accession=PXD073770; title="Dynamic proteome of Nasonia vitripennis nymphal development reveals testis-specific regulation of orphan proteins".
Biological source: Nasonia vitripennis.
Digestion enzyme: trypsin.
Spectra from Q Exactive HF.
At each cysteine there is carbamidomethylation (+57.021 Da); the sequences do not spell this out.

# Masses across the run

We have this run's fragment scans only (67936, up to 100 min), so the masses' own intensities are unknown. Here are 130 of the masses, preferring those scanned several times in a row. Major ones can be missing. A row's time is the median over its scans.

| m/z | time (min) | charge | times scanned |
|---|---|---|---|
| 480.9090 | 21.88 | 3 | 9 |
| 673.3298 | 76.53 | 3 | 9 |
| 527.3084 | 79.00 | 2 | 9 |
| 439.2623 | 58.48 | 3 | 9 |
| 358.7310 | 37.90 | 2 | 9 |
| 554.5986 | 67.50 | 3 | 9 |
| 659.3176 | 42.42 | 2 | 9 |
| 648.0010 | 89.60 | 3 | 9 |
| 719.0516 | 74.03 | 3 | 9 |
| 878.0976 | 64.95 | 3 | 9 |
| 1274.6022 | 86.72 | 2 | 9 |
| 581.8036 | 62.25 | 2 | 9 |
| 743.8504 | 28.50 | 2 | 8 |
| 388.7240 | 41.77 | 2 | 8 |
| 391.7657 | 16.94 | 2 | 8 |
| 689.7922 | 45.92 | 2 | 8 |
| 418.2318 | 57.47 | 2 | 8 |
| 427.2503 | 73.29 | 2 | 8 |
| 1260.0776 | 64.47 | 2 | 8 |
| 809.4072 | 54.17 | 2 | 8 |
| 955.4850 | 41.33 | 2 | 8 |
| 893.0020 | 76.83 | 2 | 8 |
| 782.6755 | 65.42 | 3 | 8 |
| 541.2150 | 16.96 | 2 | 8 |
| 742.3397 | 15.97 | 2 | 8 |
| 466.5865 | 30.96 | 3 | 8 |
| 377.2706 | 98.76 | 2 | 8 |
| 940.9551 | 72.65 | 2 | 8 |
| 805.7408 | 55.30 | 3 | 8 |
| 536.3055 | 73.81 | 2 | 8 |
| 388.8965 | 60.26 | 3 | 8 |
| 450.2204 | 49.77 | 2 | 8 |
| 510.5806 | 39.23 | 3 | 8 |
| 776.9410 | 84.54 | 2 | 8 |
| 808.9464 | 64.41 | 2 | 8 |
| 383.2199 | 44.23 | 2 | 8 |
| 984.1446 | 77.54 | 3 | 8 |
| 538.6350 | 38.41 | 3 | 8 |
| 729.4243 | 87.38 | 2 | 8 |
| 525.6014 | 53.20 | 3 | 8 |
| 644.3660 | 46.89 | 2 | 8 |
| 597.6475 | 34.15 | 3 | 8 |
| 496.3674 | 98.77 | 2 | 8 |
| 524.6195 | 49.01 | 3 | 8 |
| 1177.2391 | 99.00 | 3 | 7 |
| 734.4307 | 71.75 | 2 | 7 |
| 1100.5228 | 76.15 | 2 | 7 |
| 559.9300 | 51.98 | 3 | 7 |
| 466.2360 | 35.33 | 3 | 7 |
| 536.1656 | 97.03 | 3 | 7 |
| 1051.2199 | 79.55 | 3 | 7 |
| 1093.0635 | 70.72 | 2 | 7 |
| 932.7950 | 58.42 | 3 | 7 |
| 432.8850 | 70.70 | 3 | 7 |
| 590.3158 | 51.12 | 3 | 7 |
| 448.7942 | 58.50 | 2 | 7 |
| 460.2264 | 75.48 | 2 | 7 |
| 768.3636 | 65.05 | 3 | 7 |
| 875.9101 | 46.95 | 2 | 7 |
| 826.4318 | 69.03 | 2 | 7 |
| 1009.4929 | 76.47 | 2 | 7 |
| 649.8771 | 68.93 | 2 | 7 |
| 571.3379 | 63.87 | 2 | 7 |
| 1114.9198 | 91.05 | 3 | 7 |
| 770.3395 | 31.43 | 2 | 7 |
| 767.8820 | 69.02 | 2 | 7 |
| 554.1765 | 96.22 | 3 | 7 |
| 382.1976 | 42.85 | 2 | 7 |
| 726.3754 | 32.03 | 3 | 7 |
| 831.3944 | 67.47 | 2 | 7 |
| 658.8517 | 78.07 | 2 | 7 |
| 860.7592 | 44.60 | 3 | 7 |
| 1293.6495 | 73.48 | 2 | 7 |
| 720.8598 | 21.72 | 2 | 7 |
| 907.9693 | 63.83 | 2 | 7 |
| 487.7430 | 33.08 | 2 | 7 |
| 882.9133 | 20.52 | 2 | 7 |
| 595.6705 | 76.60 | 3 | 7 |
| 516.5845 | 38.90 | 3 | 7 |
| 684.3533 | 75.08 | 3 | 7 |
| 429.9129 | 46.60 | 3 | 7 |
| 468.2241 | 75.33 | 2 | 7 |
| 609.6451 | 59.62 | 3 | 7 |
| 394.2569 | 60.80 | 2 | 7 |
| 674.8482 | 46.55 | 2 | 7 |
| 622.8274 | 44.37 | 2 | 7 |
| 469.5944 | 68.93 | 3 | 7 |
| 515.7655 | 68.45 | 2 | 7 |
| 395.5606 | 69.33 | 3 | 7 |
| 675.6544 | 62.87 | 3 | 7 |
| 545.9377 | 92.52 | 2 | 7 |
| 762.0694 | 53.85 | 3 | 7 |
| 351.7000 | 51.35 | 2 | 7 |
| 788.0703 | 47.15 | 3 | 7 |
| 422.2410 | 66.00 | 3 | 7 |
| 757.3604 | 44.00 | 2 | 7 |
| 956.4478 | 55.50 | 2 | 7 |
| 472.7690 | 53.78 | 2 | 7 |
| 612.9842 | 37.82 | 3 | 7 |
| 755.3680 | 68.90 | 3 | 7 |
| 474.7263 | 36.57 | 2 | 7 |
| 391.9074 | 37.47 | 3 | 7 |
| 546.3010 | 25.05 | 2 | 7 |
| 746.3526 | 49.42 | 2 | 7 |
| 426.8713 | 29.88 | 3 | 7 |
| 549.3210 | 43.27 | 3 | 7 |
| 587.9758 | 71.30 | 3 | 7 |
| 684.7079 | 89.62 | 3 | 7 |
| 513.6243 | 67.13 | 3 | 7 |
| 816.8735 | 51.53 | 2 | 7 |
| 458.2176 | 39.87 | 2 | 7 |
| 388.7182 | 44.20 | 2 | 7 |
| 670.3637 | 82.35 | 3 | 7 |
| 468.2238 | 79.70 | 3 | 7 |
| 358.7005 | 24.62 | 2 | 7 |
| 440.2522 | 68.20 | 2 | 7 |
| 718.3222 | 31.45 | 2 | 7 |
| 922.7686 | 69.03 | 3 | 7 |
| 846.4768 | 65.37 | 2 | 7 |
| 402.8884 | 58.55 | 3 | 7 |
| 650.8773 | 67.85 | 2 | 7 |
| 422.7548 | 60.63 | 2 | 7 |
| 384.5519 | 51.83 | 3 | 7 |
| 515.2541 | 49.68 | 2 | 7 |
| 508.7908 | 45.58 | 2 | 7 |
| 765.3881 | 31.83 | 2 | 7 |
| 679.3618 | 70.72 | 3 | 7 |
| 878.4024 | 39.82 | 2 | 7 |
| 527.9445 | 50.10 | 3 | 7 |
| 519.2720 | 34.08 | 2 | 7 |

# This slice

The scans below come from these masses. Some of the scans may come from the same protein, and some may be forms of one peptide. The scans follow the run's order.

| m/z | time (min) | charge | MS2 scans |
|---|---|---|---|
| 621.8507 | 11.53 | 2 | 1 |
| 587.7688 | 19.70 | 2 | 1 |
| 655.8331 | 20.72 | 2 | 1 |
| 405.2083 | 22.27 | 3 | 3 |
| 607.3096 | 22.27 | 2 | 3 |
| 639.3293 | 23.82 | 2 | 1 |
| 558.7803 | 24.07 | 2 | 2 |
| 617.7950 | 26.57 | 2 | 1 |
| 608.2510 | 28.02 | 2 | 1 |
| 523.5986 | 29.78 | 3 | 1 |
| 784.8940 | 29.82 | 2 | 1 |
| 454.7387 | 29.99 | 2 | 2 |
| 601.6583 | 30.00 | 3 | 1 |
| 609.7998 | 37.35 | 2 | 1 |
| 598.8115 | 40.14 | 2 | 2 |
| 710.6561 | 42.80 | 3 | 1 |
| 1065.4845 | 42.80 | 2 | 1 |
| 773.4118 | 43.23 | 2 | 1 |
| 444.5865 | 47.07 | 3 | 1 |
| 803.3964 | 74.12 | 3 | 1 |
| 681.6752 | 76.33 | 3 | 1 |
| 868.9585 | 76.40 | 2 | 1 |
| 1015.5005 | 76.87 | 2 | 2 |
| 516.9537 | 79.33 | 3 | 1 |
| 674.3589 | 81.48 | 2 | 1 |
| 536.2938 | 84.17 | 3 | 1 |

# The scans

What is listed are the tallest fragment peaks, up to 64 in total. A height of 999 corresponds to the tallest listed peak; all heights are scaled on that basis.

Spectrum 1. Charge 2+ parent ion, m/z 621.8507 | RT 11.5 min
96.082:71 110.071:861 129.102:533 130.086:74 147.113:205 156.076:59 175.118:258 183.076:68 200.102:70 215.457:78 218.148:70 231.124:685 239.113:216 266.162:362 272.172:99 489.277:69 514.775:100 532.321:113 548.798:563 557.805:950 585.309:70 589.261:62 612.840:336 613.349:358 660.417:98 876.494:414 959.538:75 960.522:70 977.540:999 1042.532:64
Proposed peptide: KHTSEKPFIR (99%)
Annotated peaks: 977.540 y(8), 557.805 y(9)^2, 110.071 H immonium, 548.798 y(9)-18^2, 876.494 y(7), 266.162 b(2), 612.840 precursor-18^2, 175.118 y(1), 239.113 internal HT, 532.321 y(4), 660.417 y(5), 959.538 y(8)-18, 960.522 y(8)-17, 489.277 y(8)^2

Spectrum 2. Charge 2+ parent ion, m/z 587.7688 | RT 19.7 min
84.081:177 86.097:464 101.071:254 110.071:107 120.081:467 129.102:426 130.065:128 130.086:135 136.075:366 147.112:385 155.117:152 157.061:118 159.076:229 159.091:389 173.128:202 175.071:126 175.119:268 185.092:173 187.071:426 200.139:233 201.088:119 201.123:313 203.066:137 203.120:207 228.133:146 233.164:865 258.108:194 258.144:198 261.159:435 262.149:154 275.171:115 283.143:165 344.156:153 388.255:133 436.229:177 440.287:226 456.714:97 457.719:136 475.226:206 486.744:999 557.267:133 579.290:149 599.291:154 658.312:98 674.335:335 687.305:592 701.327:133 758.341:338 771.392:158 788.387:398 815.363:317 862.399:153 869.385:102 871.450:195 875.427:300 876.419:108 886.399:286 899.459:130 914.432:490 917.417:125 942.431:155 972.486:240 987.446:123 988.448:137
Proposed peptide: WTQAPDNGER via the M+1 peak (95%)
Annotated peaks: 687.305 y(6), 159.091 W immonium, 758.341 y(7), 886.399 y(8), 175.119 y(1), 101.071 Q immonium, 475.226 y(4), 344.156 y(6)^2, 988.448 y(9)+i, 987.446 y(9)

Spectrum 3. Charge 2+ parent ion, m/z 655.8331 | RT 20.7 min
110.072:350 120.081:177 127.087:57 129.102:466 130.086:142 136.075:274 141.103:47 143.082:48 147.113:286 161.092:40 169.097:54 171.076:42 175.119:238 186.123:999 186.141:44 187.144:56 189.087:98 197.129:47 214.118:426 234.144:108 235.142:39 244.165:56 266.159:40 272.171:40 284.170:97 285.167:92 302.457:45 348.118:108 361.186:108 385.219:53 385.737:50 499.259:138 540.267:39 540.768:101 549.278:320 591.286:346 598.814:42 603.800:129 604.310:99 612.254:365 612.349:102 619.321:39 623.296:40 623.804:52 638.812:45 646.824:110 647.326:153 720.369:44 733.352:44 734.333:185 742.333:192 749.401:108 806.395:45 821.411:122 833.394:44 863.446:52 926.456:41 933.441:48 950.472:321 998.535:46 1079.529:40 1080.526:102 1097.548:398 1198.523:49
Proposed peptide: NVFSNHLNTHK (99%)
Annotated peaks: 186.123 a(2), 129.102 y(1)-18, 214.118 b(2), 1097.548 y(9), 110.072 H immonium, 950.472 y(8), 549.278 y(9)^2, 147.113 y(1), 120.081 F immonium, 647.326 precursor-17^2, 130.086 y(1)-17, 499.259 y(4), 646.824 precursor-18^2, 749.401 y(6), 361.186 b(3), 612.349 y(5), 1080.526 y(9)-17, 540.768 y(9)-17^2, 284.170 y(2), 385.219 y(3), 863.446 y(7), 933.441 y(8)-17, 598.814 y(10)^2, 926.456 b(8), 266.159 y(2)-18, 1079.529 y(9)-18, 540.267 y(9)-18^2

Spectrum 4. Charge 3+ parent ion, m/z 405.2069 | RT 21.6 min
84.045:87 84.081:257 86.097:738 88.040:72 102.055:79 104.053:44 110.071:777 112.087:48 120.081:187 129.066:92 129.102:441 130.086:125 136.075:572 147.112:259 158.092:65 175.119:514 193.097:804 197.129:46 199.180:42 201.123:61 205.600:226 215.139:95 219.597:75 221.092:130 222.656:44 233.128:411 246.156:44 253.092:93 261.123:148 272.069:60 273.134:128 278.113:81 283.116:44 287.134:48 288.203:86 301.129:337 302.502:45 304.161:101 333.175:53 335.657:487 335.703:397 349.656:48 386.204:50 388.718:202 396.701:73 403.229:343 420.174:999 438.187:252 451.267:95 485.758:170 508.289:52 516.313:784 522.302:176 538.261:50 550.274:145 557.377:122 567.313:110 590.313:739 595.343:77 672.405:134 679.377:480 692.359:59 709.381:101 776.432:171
Proposed peptide: HYHPYIVER (99%)
Annotated peaks: 420.174 b(3)-18, 516.313 y(4), 110.071 H immonium, 86.097 L/I immonium, 136.075 Y immonium, 175.119 y(1), 679.377 y(5), 233.128 internal PY-28, 403.229 y(3), 301.129 b(2), 438.187 b(3), 388.718 y(6)^2, 776.432 y(6), 261.123 internal PY, 273.134 a(2), 304.161 y(2), 84.045 E-18 immonium, 102.055 E immonium, 219.597 b(3)^2, 158.092 y(1)-17, 386.204 y(3)-17, 287.134 y(2)-17, 112.087 R-17 immonium, 349.656 b(5)^2, 283.116 b(2)-18

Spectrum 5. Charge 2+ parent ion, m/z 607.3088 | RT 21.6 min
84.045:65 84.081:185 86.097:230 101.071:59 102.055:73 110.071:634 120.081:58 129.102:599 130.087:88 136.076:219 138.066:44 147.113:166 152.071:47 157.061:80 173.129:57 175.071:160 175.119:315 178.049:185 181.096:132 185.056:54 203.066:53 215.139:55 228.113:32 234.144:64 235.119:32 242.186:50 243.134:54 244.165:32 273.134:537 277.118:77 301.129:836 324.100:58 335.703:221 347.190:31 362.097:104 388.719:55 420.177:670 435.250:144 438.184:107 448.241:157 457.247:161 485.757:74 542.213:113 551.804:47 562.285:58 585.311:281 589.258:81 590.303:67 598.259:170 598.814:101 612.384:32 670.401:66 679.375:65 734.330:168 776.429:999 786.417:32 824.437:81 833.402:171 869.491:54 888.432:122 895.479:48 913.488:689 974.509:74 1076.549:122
The same neutral mass as scan 4, at another charge and at about the same time. The peaks in common include scan 4's b(2), b(3), y(1), y(5), y(6) and y(6)^2.
Proposed peptide: HYHPYIVER (99%)
Annotated peaks: 776.429 y(6), 301.129 b(2), 913.488 y(7), 420.177 b(3)-18, 110.071 H immonium, 273.134 a(2), 175.119 y(1), 86.097 L/I immonium, 136.076 Y immonium, 457.247 y(7)^2, 448.241 y(7)-18^2, 1076.549 y(8), 438.184 b(3), 102.055 E immonium, 84.045 E-18 immonium, 679.375 y(5), 388.719 y(6)^2, 895.479 y(7)-18, 235.119 internal HP

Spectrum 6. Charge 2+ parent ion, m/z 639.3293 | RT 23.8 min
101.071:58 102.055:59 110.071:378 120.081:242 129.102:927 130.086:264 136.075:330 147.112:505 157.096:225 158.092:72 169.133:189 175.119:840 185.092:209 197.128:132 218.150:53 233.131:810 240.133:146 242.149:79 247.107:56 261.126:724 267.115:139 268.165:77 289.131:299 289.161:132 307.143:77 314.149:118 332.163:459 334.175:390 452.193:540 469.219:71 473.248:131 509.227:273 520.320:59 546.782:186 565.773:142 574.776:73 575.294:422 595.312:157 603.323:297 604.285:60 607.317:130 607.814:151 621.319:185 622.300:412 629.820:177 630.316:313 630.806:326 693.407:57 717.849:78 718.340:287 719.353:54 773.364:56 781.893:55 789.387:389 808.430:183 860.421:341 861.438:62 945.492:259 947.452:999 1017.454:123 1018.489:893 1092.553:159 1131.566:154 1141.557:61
Proposed peptide: SPFHDRYNLK via the M+1 peak (99%)
Annotated peaks: 129.102 y(1)-18, 147.112 y(1), 332.163 b(3), 110.071 H immonium, 136.075 Y immonium, 630.316 precursor-17^2, 509.227 b(8)^2, 130.086 y(1)-17, 945.492 y(7), 120.081 F immonium, 157.096 a(2), 185.092 b(2), 546.782 y(8)^2, 808.430 y(6), 629.820 precursor-18^2, 1092.553 y(8), 595.312 y(9)^2, 565.773 b(9)^2, 473.248 y(7)^2, 1017.454 b(8), 314.149 b(3)-18, 469.219 b(4), 693.407 y(5)

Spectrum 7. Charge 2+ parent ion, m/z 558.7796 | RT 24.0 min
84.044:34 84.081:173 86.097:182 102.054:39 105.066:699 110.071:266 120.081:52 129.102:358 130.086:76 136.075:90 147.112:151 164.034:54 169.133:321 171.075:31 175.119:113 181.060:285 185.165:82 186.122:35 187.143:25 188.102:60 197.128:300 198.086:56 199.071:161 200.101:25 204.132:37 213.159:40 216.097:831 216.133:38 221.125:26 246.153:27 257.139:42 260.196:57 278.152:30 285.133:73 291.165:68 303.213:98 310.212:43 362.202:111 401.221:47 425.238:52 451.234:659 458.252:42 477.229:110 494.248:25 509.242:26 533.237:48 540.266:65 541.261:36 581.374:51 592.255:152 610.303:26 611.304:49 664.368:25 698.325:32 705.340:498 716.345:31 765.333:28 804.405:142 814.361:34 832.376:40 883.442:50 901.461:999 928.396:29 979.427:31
Proposed peptide: SQPVLDDASGK (99%)
Annotated peaks: 901.461 y(9), 216.097 b(2), 451.234 y(9)^2, 705.340 y(7), 129.102 y(1)-18, 169.133 internal PV-28, 197.128 internal PV, 86.097 L/I immonium, 84.081 K-17 immonium, 199.071 b(2)-17, 592.255 y(6), 147.112 y(1), 804.405 y(8), 362.202 y(4), 477.229 y(5), 185.165 internal VL-28, 130.086 y(1)-17, 291.165 y(3), 540.266 internal PVLDD, 188.102 a(2), 198.086 b(2)-18, 425.238 internal PVLD, 883.442 y(9)-18, 611.304 internal PVLDDA, 310.212 internal PVL, 213.159 internal VL, 204.132 y(2), 186.122 y(2)-18, 84.044 Q-17 immonium

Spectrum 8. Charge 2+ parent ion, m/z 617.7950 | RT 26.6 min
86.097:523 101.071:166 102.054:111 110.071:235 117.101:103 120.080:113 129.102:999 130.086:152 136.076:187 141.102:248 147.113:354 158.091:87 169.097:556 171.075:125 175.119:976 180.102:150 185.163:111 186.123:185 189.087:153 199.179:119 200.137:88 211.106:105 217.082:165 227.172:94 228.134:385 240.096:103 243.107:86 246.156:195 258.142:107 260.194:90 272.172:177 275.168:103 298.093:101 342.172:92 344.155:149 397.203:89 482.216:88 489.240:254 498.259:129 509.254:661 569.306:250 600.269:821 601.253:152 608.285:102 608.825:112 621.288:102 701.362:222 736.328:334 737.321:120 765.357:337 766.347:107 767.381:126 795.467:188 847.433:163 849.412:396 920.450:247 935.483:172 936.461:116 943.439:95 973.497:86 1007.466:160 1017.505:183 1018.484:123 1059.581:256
Proposed peptide: TDPAIDSCVQK via the M+1 peak (90%)
Annotated peaks: 129.102 y(1)-18, 509.254 y(9)^2, 86.097 L/I immonium, 849.412 y(7), 147.113 y(1), 736.328 y(6), 920.450 y(8), 1017.505 y(9), 101.071 Q immonium, 217.082 b(2), 189.087 a(2), 130.086 y(1)-17, 498.259 b(5), 258.142 y(2)-17, 275.168 y(2), 608.285 precursor-18^2

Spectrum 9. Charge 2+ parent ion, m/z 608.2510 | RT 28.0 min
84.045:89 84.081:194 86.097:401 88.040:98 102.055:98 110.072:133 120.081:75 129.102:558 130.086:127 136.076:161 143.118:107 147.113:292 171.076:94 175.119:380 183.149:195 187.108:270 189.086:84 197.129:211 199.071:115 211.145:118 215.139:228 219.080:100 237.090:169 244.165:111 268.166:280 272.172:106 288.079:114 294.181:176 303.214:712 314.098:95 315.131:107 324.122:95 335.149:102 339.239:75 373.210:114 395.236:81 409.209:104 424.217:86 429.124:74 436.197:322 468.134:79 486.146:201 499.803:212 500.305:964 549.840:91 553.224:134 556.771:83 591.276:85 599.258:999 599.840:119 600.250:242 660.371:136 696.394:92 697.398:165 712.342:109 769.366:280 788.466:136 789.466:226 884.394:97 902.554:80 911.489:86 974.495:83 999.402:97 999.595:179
Proposed peptide: ESDDGIYTCR (99%)
Annotated peaks: 599.258 y(4), 86.097 L/I immonium, 175.119 y(1), 436.197 y(3), 769.366 y(6), 486.146 b(5)-18, 136.076 Y immonium, 199.071 b(2)-18, 712.342 y(5), 335.149 y(2), 102.055 a(1), 88.040 D immonium, 884.394 y(7), 314.098 b(3)-18, 84.045 E-18 immonium, 189.086 a(2), 429.124 b(4)-18

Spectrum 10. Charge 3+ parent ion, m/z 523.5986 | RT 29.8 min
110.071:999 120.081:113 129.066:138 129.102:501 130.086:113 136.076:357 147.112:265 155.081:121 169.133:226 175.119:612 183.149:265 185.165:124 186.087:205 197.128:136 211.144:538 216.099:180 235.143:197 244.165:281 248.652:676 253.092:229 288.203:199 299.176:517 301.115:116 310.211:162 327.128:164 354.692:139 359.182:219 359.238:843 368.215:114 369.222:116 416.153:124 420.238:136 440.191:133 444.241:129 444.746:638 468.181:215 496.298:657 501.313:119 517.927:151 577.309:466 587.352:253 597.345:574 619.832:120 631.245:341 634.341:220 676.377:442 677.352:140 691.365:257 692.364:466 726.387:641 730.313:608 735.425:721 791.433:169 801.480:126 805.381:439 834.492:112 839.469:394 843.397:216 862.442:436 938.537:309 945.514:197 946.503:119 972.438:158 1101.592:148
Proposed peptide: TNDHYVIETHALR (99%)
Annotated peaks: 110.071 H immonium, 359.238 y(3), 248.652 y(4)^2, 496.298 y(4), 726.387 y(6), 175.119 y(1), 730.313 b(6), 597.345 y(5), 299.176 y(5)^2, 839.469 y(7), 136.076 Y immonium, 631.245 b(5), 938.537 y(8), 253.092 internal DH, 843.397 b(7), 468.181 b(4), 288.203 y(2), 216.099 b(2), 972.438 b(8), 517.927 precursor-17^3, 1101.592 y(9), 677.352 y(11)^2, 354.692 y(6)-18^2, 420.238 y(7)^2, 440.191 a(4), 416.153 internal DHY, 619.832 y(10)^2

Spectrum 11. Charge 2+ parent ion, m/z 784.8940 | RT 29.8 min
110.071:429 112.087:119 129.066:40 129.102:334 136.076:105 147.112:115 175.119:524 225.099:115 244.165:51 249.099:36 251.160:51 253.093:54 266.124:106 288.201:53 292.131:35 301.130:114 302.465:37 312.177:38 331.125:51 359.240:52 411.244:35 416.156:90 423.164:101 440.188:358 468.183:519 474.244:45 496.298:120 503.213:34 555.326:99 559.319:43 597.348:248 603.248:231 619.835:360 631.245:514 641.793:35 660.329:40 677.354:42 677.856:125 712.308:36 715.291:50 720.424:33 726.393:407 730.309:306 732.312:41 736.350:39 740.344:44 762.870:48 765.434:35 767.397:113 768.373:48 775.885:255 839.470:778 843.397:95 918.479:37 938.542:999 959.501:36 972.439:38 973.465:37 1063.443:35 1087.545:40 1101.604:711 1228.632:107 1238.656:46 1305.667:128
Same neutral mass as scan 10, in a different charge state and at about the same time. Recurring here: scan 10's y(4), y(5), y(6), y(7), y(8), y(9), y(10)^2 and y(11)^2.
Proposed peptide: TNDHYVIETHALR (99%)
Annotated peaks: 938.542 y(8), 839.470 y(7), 1101.604 y(9), 175.119 y(1), 468.183 b(4), 631.245 b(5), 110.071 H immonium, 726.393 y(6), 619.835 y(10)^2, 440.188 a(4), 730.309 b(6), 775.885 precursor-18^2, 597.348 y(5), 603.248 a(5), 496.298 y(4), 112.087 R-17 immonium, 225.099 internal DH-28, 301.130 internal HY, 136.076 Y immonium, 843.397 b(7), 416.156 internal DHY, 253.093 internal DH, 288.201 y(2), 359.240 y(3), 331.125 b(3), 1238.656 y(10), 677.354 y(11)^2, 972.439 b(8), 712.308 b(6)-18

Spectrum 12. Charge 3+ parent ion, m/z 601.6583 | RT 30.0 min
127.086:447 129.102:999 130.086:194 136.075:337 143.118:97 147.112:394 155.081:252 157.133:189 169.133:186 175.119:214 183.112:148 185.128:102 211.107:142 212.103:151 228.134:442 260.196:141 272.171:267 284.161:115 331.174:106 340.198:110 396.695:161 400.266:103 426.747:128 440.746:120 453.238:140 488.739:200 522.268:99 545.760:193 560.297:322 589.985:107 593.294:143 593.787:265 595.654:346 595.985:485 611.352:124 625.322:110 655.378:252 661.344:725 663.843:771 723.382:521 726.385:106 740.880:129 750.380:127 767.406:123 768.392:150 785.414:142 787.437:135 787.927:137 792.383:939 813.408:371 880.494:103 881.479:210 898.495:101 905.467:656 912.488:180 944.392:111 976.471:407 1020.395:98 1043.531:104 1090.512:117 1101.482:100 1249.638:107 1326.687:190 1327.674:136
Proposed peptide: QTKPVGSSILMTCKPR (99%)
Annotated peaks: 792.383 y(6), 661.344 y(5), 905.467 y(7), 723.382 y(13)^2, 595.985 precursor-17^3, 228.134 b(4)^2, 595.654 precursor-18^3, 560.297 y(4), 272.171 y(2), 175.119 y(1), 881.479 b(9)-17, 396.695 y(6)^2, 212.103 b(2)-18, 768.392 b(8)-17, 785.414 b(8), 453.238 y(7)^2, 787.437 y(14)^2, 611.352 b(6), 767.406 b(8)-18, 440.746 b(9)-18^2, 625.322 y(11)^2, 340.198 b(3)-18, 1249.638 y(11), 331.174 y(5)^2, 880.494 b(9)-18, 400.266 y(3), 898.495 b(9)

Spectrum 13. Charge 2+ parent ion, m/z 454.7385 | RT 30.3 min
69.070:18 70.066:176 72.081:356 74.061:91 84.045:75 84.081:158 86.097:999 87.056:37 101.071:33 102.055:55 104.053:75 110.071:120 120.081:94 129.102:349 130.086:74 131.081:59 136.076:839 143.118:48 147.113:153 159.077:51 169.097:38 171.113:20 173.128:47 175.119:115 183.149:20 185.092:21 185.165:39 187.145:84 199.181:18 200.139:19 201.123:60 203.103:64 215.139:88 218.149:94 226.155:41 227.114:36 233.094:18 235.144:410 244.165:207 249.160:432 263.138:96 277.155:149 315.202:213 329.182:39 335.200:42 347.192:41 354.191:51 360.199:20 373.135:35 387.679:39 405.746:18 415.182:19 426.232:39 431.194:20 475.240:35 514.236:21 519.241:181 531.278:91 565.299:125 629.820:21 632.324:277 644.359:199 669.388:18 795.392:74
Proposed peptide: IYIGDEAK (99%)
Annotated peaks: 86.097 L/I immonium, 136.076 Y immonium, 249.160 a(2), 129.102 y(1)-18, 632.324 y(6), 519.241 y(5), 84.081 K-17 immonium, 147.113 y(1), 277.155 b(2), 218.149 y(2), 84.045 E-18 immonium, 130.086 y(1)-17, 795.392 y(7), 201.123 y(2)-17, 102.055 E immonium, 143.118 internal IG-28, 347.192 y(3), 329.182 y(3)-18, 373.135 internal GDEA, 171.113 internal IG, 200.139 y(2)-18, 415.182 internal IGDE

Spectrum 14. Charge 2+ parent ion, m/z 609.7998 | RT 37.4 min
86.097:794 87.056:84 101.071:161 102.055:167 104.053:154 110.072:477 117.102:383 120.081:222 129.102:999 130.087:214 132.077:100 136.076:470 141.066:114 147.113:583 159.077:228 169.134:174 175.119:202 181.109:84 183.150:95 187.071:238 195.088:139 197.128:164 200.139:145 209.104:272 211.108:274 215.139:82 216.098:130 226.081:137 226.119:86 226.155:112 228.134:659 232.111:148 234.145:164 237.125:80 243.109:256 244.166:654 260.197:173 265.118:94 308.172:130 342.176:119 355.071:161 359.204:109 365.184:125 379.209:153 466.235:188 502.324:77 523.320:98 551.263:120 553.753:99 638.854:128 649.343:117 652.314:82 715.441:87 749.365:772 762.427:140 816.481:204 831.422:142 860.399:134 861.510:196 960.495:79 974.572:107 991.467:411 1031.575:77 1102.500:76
Proposed peptide: VQNQPWTMSK (99%)
Annotated peaks: 129.102 y(1)-18, 749.365 y(6), 228.134 b(2), 147.113 y(1), 991.467 y(8), 211.108 b(2)-17, 130.087 y(1)-17, 466.235 y(4), 234.145 y(2), 101.071 Q immonium, 104.053 M immonium, 200.139 a(2), 860.399 y(7)-17, 365.184 y(3), 551.263 y(9)-18^2, 342.176 b(3), 87.056 N immonium, 652.314 y(5), 1102.500 y(9)-17

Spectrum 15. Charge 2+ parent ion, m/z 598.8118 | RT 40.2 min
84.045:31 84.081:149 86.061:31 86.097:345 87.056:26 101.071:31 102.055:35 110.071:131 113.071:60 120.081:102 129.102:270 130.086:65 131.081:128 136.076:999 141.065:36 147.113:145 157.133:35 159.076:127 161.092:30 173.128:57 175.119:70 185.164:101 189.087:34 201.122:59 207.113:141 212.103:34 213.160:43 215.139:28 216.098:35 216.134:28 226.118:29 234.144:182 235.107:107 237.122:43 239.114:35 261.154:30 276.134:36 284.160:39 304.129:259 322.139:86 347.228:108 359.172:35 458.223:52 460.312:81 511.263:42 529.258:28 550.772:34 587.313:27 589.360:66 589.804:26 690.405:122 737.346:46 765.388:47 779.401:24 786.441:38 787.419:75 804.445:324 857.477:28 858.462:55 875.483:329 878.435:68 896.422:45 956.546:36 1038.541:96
Proposed peptide: GTYANTELLSK (99%)
Annotated peaks: 136.076 Y immonium, 86.097 L/I immonium, 875.483 y(8), 804.445 y(7), 129.102 y(1)-18, 304.129 b(3)-18, 234.144 y(2), 84.081 K-17 immonium, 147.113 y(1), 207.113 internal YA-28, 131.081 a(2), 159.076 b(2), 690.405 y(6), 347.228 y(3), 235.107 internal YA, 1038.541 y(9), 322.139 b(3), 460.312 y(4), 787.419 y(7)-17, 589.360 y(5), 130.086 y(1)-17, 201.122 internal LS, 173.128 internal LS-28, 858.462 y(8)-17, 458.223 internal NTEL, 511.263 y(9)-17^2, 786.441 y(7)-18, 141.065 b(2)-18, 102.055 E immonium, 216.098 internal NT, 84.045 E-18 immonium, 216.134 y(2)-18, 857.477 y(8)-18, 589.804 precursor-18^2, 87.056 N immonium

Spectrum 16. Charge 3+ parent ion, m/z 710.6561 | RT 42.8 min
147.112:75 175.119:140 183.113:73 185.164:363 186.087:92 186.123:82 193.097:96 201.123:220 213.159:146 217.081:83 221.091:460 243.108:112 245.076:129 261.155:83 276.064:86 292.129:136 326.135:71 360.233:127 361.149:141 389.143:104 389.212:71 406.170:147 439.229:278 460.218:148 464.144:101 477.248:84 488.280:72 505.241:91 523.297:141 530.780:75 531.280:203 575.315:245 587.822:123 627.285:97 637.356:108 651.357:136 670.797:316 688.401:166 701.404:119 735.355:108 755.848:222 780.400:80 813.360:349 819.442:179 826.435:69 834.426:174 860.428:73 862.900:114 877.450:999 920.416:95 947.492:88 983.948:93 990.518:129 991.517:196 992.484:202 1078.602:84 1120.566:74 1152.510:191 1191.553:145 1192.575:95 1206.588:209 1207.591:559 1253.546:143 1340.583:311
Proposed peptide: YGANVDGISTCDPEQYGKR (99%)
Annotated peaks: 877.450 y(7), 221.091 b(2), 813.360 y(14)^2, 670.797 y(11)^2, 1340.583 y(11), 439.229 y(7)^2, 755.848 y(13)^2, 201.123 internal IS, 992.484 y(8), 1152.510 y(9), 406.170 b(4), 1253.546 y(10), 523.297 y(4), 175.119 y(1), 651.357 y(5), 292.129 b(3), 360.233 y(3), 862.900 y(15)^2, 243.108 internal GAN, 389.143 b(4)-17, 464.144 internal STCD, 627.285 y(10)^2, 193.097 a(2), 983.948 y(18)^2, 186.087 internal AN, 505.241 b(5), 276.064 internal CD, 477.248 a(5), 186.123 internal GK, 780.400 y(6), 860.428 y(7)-17, 183.113 internal IS-18

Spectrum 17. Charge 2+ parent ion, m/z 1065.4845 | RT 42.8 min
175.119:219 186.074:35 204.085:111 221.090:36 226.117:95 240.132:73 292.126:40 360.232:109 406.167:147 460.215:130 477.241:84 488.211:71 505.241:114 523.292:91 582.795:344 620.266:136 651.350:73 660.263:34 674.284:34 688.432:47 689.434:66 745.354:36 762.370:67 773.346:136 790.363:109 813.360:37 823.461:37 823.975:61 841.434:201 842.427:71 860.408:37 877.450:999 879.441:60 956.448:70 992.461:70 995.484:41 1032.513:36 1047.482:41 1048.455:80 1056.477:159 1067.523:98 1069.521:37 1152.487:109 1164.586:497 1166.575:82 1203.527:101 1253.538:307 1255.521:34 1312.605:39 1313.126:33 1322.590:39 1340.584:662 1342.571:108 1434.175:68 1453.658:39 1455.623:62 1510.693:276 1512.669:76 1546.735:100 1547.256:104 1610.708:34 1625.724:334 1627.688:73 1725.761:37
The same neutral mass as scan 16, at another charge and at about the same time. Recurring here: scan 16's y(3), y(4), y(5), y(7), y(9), y(10), y(11) and y(14)^2.
Proposed peptide: YGANVDGISTCDPEQYGKR (99%)
Annotated peaks: 877.450 y(7), 1340.584 y(11), 1625.724 y(14), 1253.538 y(10), 1510.693 y(13), 175.119 y(1), 1056.477 precursor-18^2, 406.167 b(4), 620.266 b(6), 773.346 b(8)-17, 505.241 b(5), 1152.487 y(9), 790.363 b(8), 360.232 y(3), 523.292 y(4), 477.241 a(5), 651.350 y(5), 488.211 b(5)-17, 992.461 y(8), 762.370 y(6)-18, 292.126 b(3), 1322.590 y(11)-18, 1453.658 y(12), 813.360 y(14)^2, 860.408 y(7)-17, 221.090 b(2), 660.263 b(7)-17

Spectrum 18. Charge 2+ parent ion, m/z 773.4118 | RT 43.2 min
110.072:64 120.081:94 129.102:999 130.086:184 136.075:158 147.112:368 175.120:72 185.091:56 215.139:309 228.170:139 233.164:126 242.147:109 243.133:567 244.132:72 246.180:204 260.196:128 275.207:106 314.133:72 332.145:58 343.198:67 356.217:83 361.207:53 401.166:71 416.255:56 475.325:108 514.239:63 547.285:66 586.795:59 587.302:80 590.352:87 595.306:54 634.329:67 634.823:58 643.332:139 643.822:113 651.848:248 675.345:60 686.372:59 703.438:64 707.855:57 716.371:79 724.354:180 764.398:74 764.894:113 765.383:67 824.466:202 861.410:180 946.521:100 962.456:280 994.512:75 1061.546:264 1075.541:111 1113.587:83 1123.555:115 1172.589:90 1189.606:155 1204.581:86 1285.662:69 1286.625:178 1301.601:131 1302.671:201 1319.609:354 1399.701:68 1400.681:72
Proposed peptide: IELQDNEIDSIKK via the M+1 peak (90%)
Annotated peaks: 129.102 y(1)-18, 243.133 b(2), 147.112 y(1), 215.139 a(2), 1061.546 y(9), 651.848 y(11)^2, 130.086 y(1)-17, 1189.606 y(10), 643.332 y(11)-17^2, 764.894 precursor-17^2+i, 475.325 y(4), 275.207 y(2), 946.521 y(8), 1172.589 y(10)-17, 590.352 y(5), 356.217 b(3), 587.302 y(10)-17^2+i, 716.371 y(12)^2, 764.398 precursor-17^2, 1285.662 y(11)-17, 703.438 y(6), 586.795 y(10)-17^2, 707.855 y(12)-17^2, 595.306 y(10)^2
Likely co-fragmented peptide: VKDELTGEQWDVK [z=2] - 228.170 b(2), 246.180 y(2), 343.198 b(3), 361.207 y(3), 547.285 y(4), 675.345 y(5), 686.372 b(6), 861.410 y(7), 962.456 y(8), 1075.541 y(9), 1204.581 y(10), 1301.601 b(11), 1319.609 y(11)

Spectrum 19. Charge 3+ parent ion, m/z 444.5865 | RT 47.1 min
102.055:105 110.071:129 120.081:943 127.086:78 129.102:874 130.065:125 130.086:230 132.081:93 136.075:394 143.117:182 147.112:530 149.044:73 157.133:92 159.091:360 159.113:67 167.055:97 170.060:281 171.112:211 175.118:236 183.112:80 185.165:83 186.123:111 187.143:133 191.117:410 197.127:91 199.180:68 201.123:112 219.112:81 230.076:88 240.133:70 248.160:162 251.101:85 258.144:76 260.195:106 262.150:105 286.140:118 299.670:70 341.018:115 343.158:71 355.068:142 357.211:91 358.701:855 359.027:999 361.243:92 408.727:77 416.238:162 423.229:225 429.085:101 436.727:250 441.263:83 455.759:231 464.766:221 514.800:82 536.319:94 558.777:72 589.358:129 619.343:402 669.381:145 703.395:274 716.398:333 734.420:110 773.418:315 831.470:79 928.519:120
Proposed peptide: AFGKPPPTITFR (99%)
Annotated peaks: 120.081 F immonium, 358.701 y(6)-18^2, 191.117 a(2), 716.398 y(6)-18, 175.118 y(1), 455.759 y(8)-18^2, 423.229 y(3), 464.766 y(8)^2, 416.238 y(7)^2, 928.519 y(8), 734.420 y(6), 536.319 y(4), 219.112 b(2), 831.470 y(7), 299.670 b(6)^2

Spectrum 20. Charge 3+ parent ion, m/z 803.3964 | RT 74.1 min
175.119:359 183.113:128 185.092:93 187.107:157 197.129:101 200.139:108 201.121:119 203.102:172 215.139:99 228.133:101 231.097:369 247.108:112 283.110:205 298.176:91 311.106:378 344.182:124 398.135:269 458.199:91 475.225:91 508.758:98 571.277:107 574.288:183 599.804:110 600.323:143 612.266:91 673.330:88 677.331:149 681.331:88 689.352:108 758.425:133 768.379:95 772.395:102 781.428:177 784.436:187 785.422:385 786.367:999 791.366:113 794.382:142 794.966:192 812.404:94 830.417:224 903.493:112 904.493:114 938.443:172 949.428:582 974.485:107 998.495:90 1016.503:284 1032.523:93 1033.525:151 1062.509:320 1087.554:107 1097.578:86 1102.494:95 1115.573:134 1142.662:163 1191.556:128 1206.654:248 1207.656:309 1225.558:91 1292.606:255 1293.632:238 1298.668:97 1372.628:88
Proposed peptide: TEIKQETWVTELYPDTYYK via the M+1 peak (99%)
Annotated peaks: 786.367 y(6), 949.428 y(7), 231.097 b(2), 1062.509 y(8), 1016.503 b(8), 1292.606 y(10), 830.417 b(7), 574.288 y(4), 203.102 a(2), 1115.573 b(9), 1191.556 y(9), 344.182 b(3), 599.804 b(10)-18^2, 508.758 b(8)^2, 812.404 b(7)-18, 475.225 y(7)^2, 998.495 b(8)-18, 673.330 b(11)^2

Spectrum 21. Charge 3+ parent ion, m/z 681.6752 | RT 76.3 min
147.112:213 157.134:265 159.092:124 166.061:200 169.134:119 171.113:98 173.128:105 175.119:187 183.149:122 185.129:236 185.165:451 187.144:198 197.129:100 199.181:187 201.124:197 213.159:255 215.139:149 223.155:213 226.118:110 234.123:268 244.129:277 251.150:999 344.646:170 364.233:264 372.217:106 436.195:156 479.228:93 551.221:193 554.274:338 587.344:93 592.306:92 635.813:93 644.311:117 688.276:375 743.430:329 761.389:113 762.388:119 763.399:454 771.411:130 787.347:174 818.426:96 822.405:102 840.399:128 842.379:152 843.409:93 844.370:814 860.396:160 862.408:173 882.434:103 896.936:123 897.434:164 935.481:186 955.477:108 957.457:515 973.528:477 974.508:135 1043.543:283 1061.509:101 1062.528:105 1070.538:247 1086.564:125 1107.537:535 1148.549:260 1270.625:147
Proposed peptide: LHLMDYSLLLGVHDCTR (99%)
Annotated peaks: 251.150 b(2), 844.370 y(7), 957.457 y(8), 688.276 y(5), 364.233 b(3), 1070.538 y(9), 223.155 a(2), 551.221 y(4), 175.119 y(1), 787.347 y(6), 344.646 y(5)^2, 897.434 y(15)^2+i, 860.396 b(7), 436.195 y(3), 842.379 b(7)-18, 840.399 y(14)^2, 1086.564 b(9), 896.936 y(15)^2, 955.477 b(8)-18, 479.228 y(8)^2, 592.306 y(10)^2

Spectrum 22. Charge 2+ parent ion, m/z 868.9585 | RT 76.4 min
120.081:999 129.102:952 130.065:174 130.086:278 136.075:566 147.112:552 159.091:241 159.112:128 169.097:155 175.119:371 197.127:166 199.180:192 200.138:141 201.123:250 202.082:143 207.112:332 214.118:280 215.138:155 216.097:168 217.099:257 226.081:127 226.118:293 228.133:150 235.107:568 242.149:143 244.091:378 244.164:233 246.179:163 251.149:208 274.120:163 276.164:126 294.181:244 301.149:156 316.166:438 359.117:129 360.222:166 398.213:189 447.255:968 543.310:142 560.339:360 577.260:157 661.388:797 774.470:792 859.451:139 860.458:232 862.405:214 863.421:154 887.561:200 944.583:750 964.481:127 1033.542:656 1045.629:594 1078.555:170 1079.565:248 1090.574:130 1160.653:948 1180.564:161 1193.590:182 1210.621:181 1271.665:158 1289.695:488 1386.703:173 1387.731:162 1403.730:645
Proposed peptide: FSVNEDTGLLTISNVK (99%)
Annotated peaks: 120.081 F immonium, 447.255 y(4), 129.102 y(1)-18, 1160.653 y(11), 661.388 y(6), 774.470 y(7), 944.583 y(9), 1403.730 y(13), 1045.629 y(10), 235.107 b(2), 147.112 y(1), 1289.695 y(12), 316.166 b(3)-18, 244.091 internal NE, 560.339 y(5), 207.112 a(2), 214.118 internal VN, 130.086 y(1)-17, 217.099 b(2)-18, 201.123 internal IS, 887.561 y(8), 1386.703 y(13)-17, 216.097 internal NE-28, 197.127 internal LT-18, 360.222 y(3), 246.179 y(2), 577.260 b(5), 301.149 internal SVN, 215.138 internal LT, 202.082 internal SN, 543.310 y(5)-17, 359.117 internal NED, 226.081 internal NE-18

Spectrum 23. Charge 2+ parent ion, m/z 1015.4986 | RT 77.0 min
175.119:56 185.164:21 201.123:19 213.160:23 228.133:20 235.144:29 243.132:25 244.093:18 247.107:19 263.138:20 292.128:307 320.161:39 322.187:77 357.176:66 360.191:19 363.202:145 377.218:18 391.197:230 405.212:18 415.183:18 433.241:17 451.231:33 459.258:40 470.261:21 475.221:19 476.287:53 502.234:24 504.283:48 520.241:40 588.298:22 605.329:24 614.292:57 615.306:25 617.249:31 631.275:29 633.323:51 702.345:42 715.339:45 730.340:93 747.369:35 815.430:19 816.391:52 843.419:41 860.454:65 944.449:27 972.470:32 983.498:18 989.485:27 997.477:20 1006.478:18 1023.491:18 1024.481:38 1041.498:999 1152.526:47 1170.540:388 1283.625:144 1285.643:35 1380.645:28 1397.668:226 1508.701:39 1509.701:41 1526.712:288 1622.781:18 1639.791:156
Proposed peptide: AGYVIENLEPQTTYEFR (99%)
Annotated peaks: 1041.498 y(8), 1170.540 y(9), 292.128 b(3), 1526.712 y(12), 391.197 b(4), 1397.668 y(11), 1639.791 y(13), 363.202 a(4), 1283.625 y(10), 730.340 b(7)-17, 322.187 y(2), 357.176 internal IEN, 860.454 b(8), 614.292 y(4), 175.119 y(1), 476.287 a(5), 816.391 y(6), 633.323 b(6), 504.283 b(5), 1152.526 y(9)-18, 715.339 y(5), 1509.701 y(12)-18+i, 843.419 b(8)-17, 1508.701 y(12)-18, 320.161 internal GYV, 1024.481 y(8)-17, 747.369 b(7), 451.231 y(3), 972.470 b(9)-17, 235.144 internal YV-28, 1380.645 y(11)-17, 989.485 b(9), 944.449 y(7), 243.132 internal IE, 605.329 a(6), 213.160 internal VI, 470.261 internal IENL, 185.164 internal VI-28, 263.138 internal YV, 228.133 internal NL, 1622.781 y(13)-17, 1023.491 y(8)-18, 244.093 internal EN, 433.241 internal GYVI

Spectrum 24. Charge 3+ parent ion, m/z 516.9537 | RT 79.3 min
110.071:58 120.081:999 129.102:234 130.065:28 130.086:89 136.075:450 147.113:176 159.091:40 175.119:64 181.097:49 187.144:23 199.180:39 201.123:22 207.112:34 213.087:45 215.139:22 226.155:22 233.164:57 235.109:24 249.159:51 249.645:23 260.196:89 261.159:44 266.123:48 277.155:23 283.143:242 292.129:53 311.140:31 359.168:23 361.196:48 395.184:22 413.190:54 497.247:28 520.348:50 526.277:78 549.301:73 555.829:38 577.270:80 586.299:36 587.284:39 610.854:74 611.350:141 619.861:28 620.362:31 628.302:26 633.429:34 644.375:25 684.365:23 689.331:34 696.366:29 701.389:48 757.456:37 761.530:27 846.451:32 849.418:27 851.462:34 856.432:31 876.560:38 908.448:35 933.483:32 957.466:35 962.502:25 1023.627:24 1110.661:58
Proposed peptide: FYQSFDKLFIIK (99%)
Annotated peaks: 120.081 F immonium, 136.075 Y immonium, 283.143 a(2), 129.102 y(1)-18, 147.113 y(1), 611.350 y(10)-17^2, 130.086 y(1)-17, 260.196 y(2), 610.854 y(10)-18^2, 1110.661 y(9), 233.164 internal LF-28, 292.129 internal YQ, 520.348 y(4), 701.389 y(11)^2, 261.159 internal LF, 876.560 y(7), 555.829 y(9)^2, 207.112 internal SF-28, 633.429 y(5), 311.140 b(2), 620.362 y(10)^2+i, 619.861 y(10)^2, 761.530 y(6), 1023.627 y(8), 235.109 internal SF, 187.144 y(3)^2
Likely co-fragmented peptide: HQFIIPDFPGFTK [z=3] - 266.123 b(2), 413.190 b(3), 526.277 b(4), 549.301 y(5), 908.448 y(8)

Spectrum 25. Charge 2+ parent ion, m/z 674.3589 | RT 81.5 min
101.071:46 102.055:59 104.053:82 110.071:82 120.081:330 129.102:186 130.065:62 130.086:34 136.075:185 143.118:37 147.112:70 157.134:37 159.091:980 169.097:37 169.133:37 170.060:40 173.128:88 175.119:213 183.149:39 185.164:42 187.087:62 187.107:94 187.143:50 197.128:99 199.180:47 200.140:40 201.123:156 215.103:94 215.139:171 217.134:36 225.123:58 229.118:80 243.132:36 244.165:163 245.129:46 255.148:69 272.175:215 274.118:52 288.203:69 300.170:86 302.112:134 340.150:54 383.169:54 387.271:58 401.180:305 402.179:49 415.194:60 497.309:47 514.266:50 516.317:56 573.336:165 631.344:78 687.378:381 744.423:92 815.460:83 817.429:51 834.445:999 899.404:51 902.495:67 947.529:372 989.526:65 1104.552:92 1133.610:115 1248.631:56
Proposed peptide: VDWLFNGEVIR (99%)
Annotated peaks: 834.445 y(7), 159.091 W immonium, 687.378 y(6), 947.529 y(8), 120.081 F immonium, 401.180 b(3), 272.175 internal WL-28, 175.119 y(1), 573.336 y(5), 201.123 internal EV-28, 302.112 internal DW, 1133.610 y(9), 187.107 a(2), 215.103 b(2), 300.170 internal WL, 229.118 internal EV, 288.203 y(2), 415.194 internal DWL, 102.055 E immonium, 387.271 y(3), 516.317 y(4), 1248.631 y(10), 383.169 b(3)-18, 274.118 internal DW-28, 514.266 b(4)

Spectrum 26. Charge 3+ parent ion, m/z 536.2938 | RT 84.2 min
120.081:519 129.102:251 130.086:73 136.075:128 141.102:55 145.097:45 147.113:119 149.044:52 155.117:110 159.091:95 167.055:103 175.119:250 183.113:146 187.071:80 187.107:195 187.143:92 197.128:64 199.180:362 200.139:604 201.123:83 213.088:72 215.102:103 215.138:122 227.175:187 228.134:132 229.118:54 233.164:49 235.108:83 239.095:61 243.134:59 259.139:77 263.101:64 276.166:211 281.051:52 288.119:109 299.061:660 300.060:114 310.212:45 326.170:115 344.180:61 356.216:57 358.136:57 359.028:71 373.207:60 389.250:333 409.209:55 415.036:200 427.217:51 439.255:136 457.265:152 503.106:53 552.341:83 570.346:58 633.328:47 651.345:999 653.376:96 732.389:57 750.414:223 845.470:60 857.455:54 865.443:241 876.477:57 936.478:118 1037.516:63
Proposed peptide: LIETLTADVDFLTR (99%)
Annotated peaks: 651.345 y(5), 120.081 F immonium, 199.180 a(2), 389.250 y(3), 175.119 y(1), 865.443 y(7), 750.414 y(6), 276.166 y(2), 187.107 internal DV-28, 227.175 b(2), 457.265 b(4), 439.255 b(4)-18, 215.138 internal TL, 936.478 y(8), 326.170 internal IET-18, 288.119 internal TAD, 215.102 internal DV, 187.143 internal TL-28, 552.341 b(5)-18, 235.108 internal DF-28, 187.071 internal AD, 259.139 y(2)-17, 263.101 internal DF, 197.128 internal TL-18, 1037.516 y(9), 344.180 internal IET, 243.134 internal IE, 570.346 b(5), 356.216 b(3), 857.455 b(8)

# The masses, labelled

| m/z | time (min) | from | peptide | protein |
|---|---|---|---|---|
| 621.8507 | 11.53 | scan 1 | KHTSEKPFIR | Fasciclin-2 (A0A7M7TBK5) |
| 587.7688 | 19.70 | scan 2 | WTQAPDNGER via the M+1 peak | Fasciclin-2 (A0A7M7TBK5) |
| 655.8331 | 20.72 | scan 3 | NVFSNHLNTHK | 1-phosphatidylinositol-5-phosphate 4-kinase (A0A7M7QKA1) |
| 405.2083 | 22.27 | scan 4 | HYHPYIVER | 1-phosphatidylinositol-5-phosphate 4-kinase (A0A7M7QKA1) |
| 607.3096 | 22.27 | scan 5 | HYHPYIVER | 1-phosphatidylinositol-5-phosphate 4-kinase (A0A7M7QKA1) |
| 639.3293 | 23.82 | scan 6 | SPFHDRYNLK via the M+1 peak | Fasciclin-2 (A0A7M7TBK5) |
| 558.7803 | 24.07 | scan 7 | SQPVLDDASGK | 1-phosphatidylinositol-5-phosphate 4-kinase (A0A7M7QKA1) |
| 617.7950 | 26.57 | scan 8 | TDPAIDSCVQK via the M+1 peak | - |
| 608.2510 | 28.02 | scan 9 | ESDDGIYTCR | Fasciclin-2 (A0A7M7TBK5) |
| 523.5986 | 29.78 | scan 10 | TNDHYVIETHALR | Fasciclin-2 (A0A7M7TBK5) |
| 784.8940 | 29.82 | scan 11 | TNDHYVIETHALR | Fasciclin-2 (A0A7M7TBK5) |
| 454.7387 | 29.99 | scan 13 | IYIGDEAK | 1-phosphatidylinositol-5-phosphate 4-kinase (A0A7M7QKA1) |
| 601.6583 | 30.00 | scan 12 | QTKPVGSSILMTCKPR | Fasciclin-2 (A0A7M7TBK5) |
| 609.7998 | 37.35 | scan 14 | VQNQPWTMSK | Fasciclin-2 (A0A7M7TBK5) |
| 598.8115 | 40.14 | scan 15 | GTYANTELLSK | Fasciclin-2 (A0A7M7TBK5) |
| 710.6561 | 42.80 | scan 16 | YGANVDGISTCDPEQYGKR | 1-phosphatidylinositol-5-phosphate 4-kinase (A0A7M7QKA1) |
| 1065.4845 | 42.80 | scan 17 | YGANVDGISTCDPEQYGKR | 1-phosphatidylinositol-5-phosphate 4-kinase (A0A7M7QKA1) |
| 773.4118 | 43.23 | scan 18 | IELQDNEIDSIKK via the M+1 peak | Chaoptin (A0A7M7GB86) |
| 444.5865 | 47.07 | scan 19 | AFGKPPPTITFR | Fasciclin-2 (A0A7M7TBK5) |
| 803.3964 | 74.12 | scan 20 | TEIKQETWVTELYPDTYYK via the M+1 peak | Fasciclin-2 (A0A7M7TBK5) |
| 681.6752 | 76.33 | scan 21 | LHLMDYSLLLGVHDCTR | 1-phosphatidylinositol-5-phosphate 4-kinase (A0A7M7QKA1) |
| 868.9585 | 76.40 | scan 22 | FSVNEDTGLLTISNVK | Fasciclin-2 (A0A7M7TBK5) |
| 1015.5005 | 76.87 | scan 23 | AGYVIENLEPQTTYEFR | Fasciclin-2 (A0A7M7TBK5) |
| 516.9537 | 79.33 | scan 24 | FYQSFDKLFIIK | 1-phosphatidylinositol-5-phosphate 4-kinase (A0A7M7QKA1) |
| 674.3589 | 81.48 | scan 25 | VDWLFNGEVIR | Fasciclin-2 (A0A7M7TBK5) |
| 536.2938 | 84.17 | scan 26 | LIETLTADVDFLTR | 1-phosphatidylinositol-5-phosphate 4-kinase (A0A7M7QKA1) |

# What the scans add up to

- Scans 1, 2, 6, 9, 10, 11, 12, 14, 15, 19, 20, 22, 23 and 25: 13 peptides of Fasciclin-2 (A0A7M7TBK5). These scans cover residues 69-84, 156-166, 207-230, 236-245, 316-331, 383-404, 601-610, 620-636, 680-699 and 728-746 of its 927 residues.
- Scans 3, 4, 5, 7, 13, 16, 17, 21, 24 and 26: 8 peptides of 1-phosphatidylinositol-5-phosphate 4-kinase (A0A7M7QKA1). These scans cover residues 117-127, 132-143, 159-167, 196-206, 243-250, 253-283 and 402-420 of its 430 residues.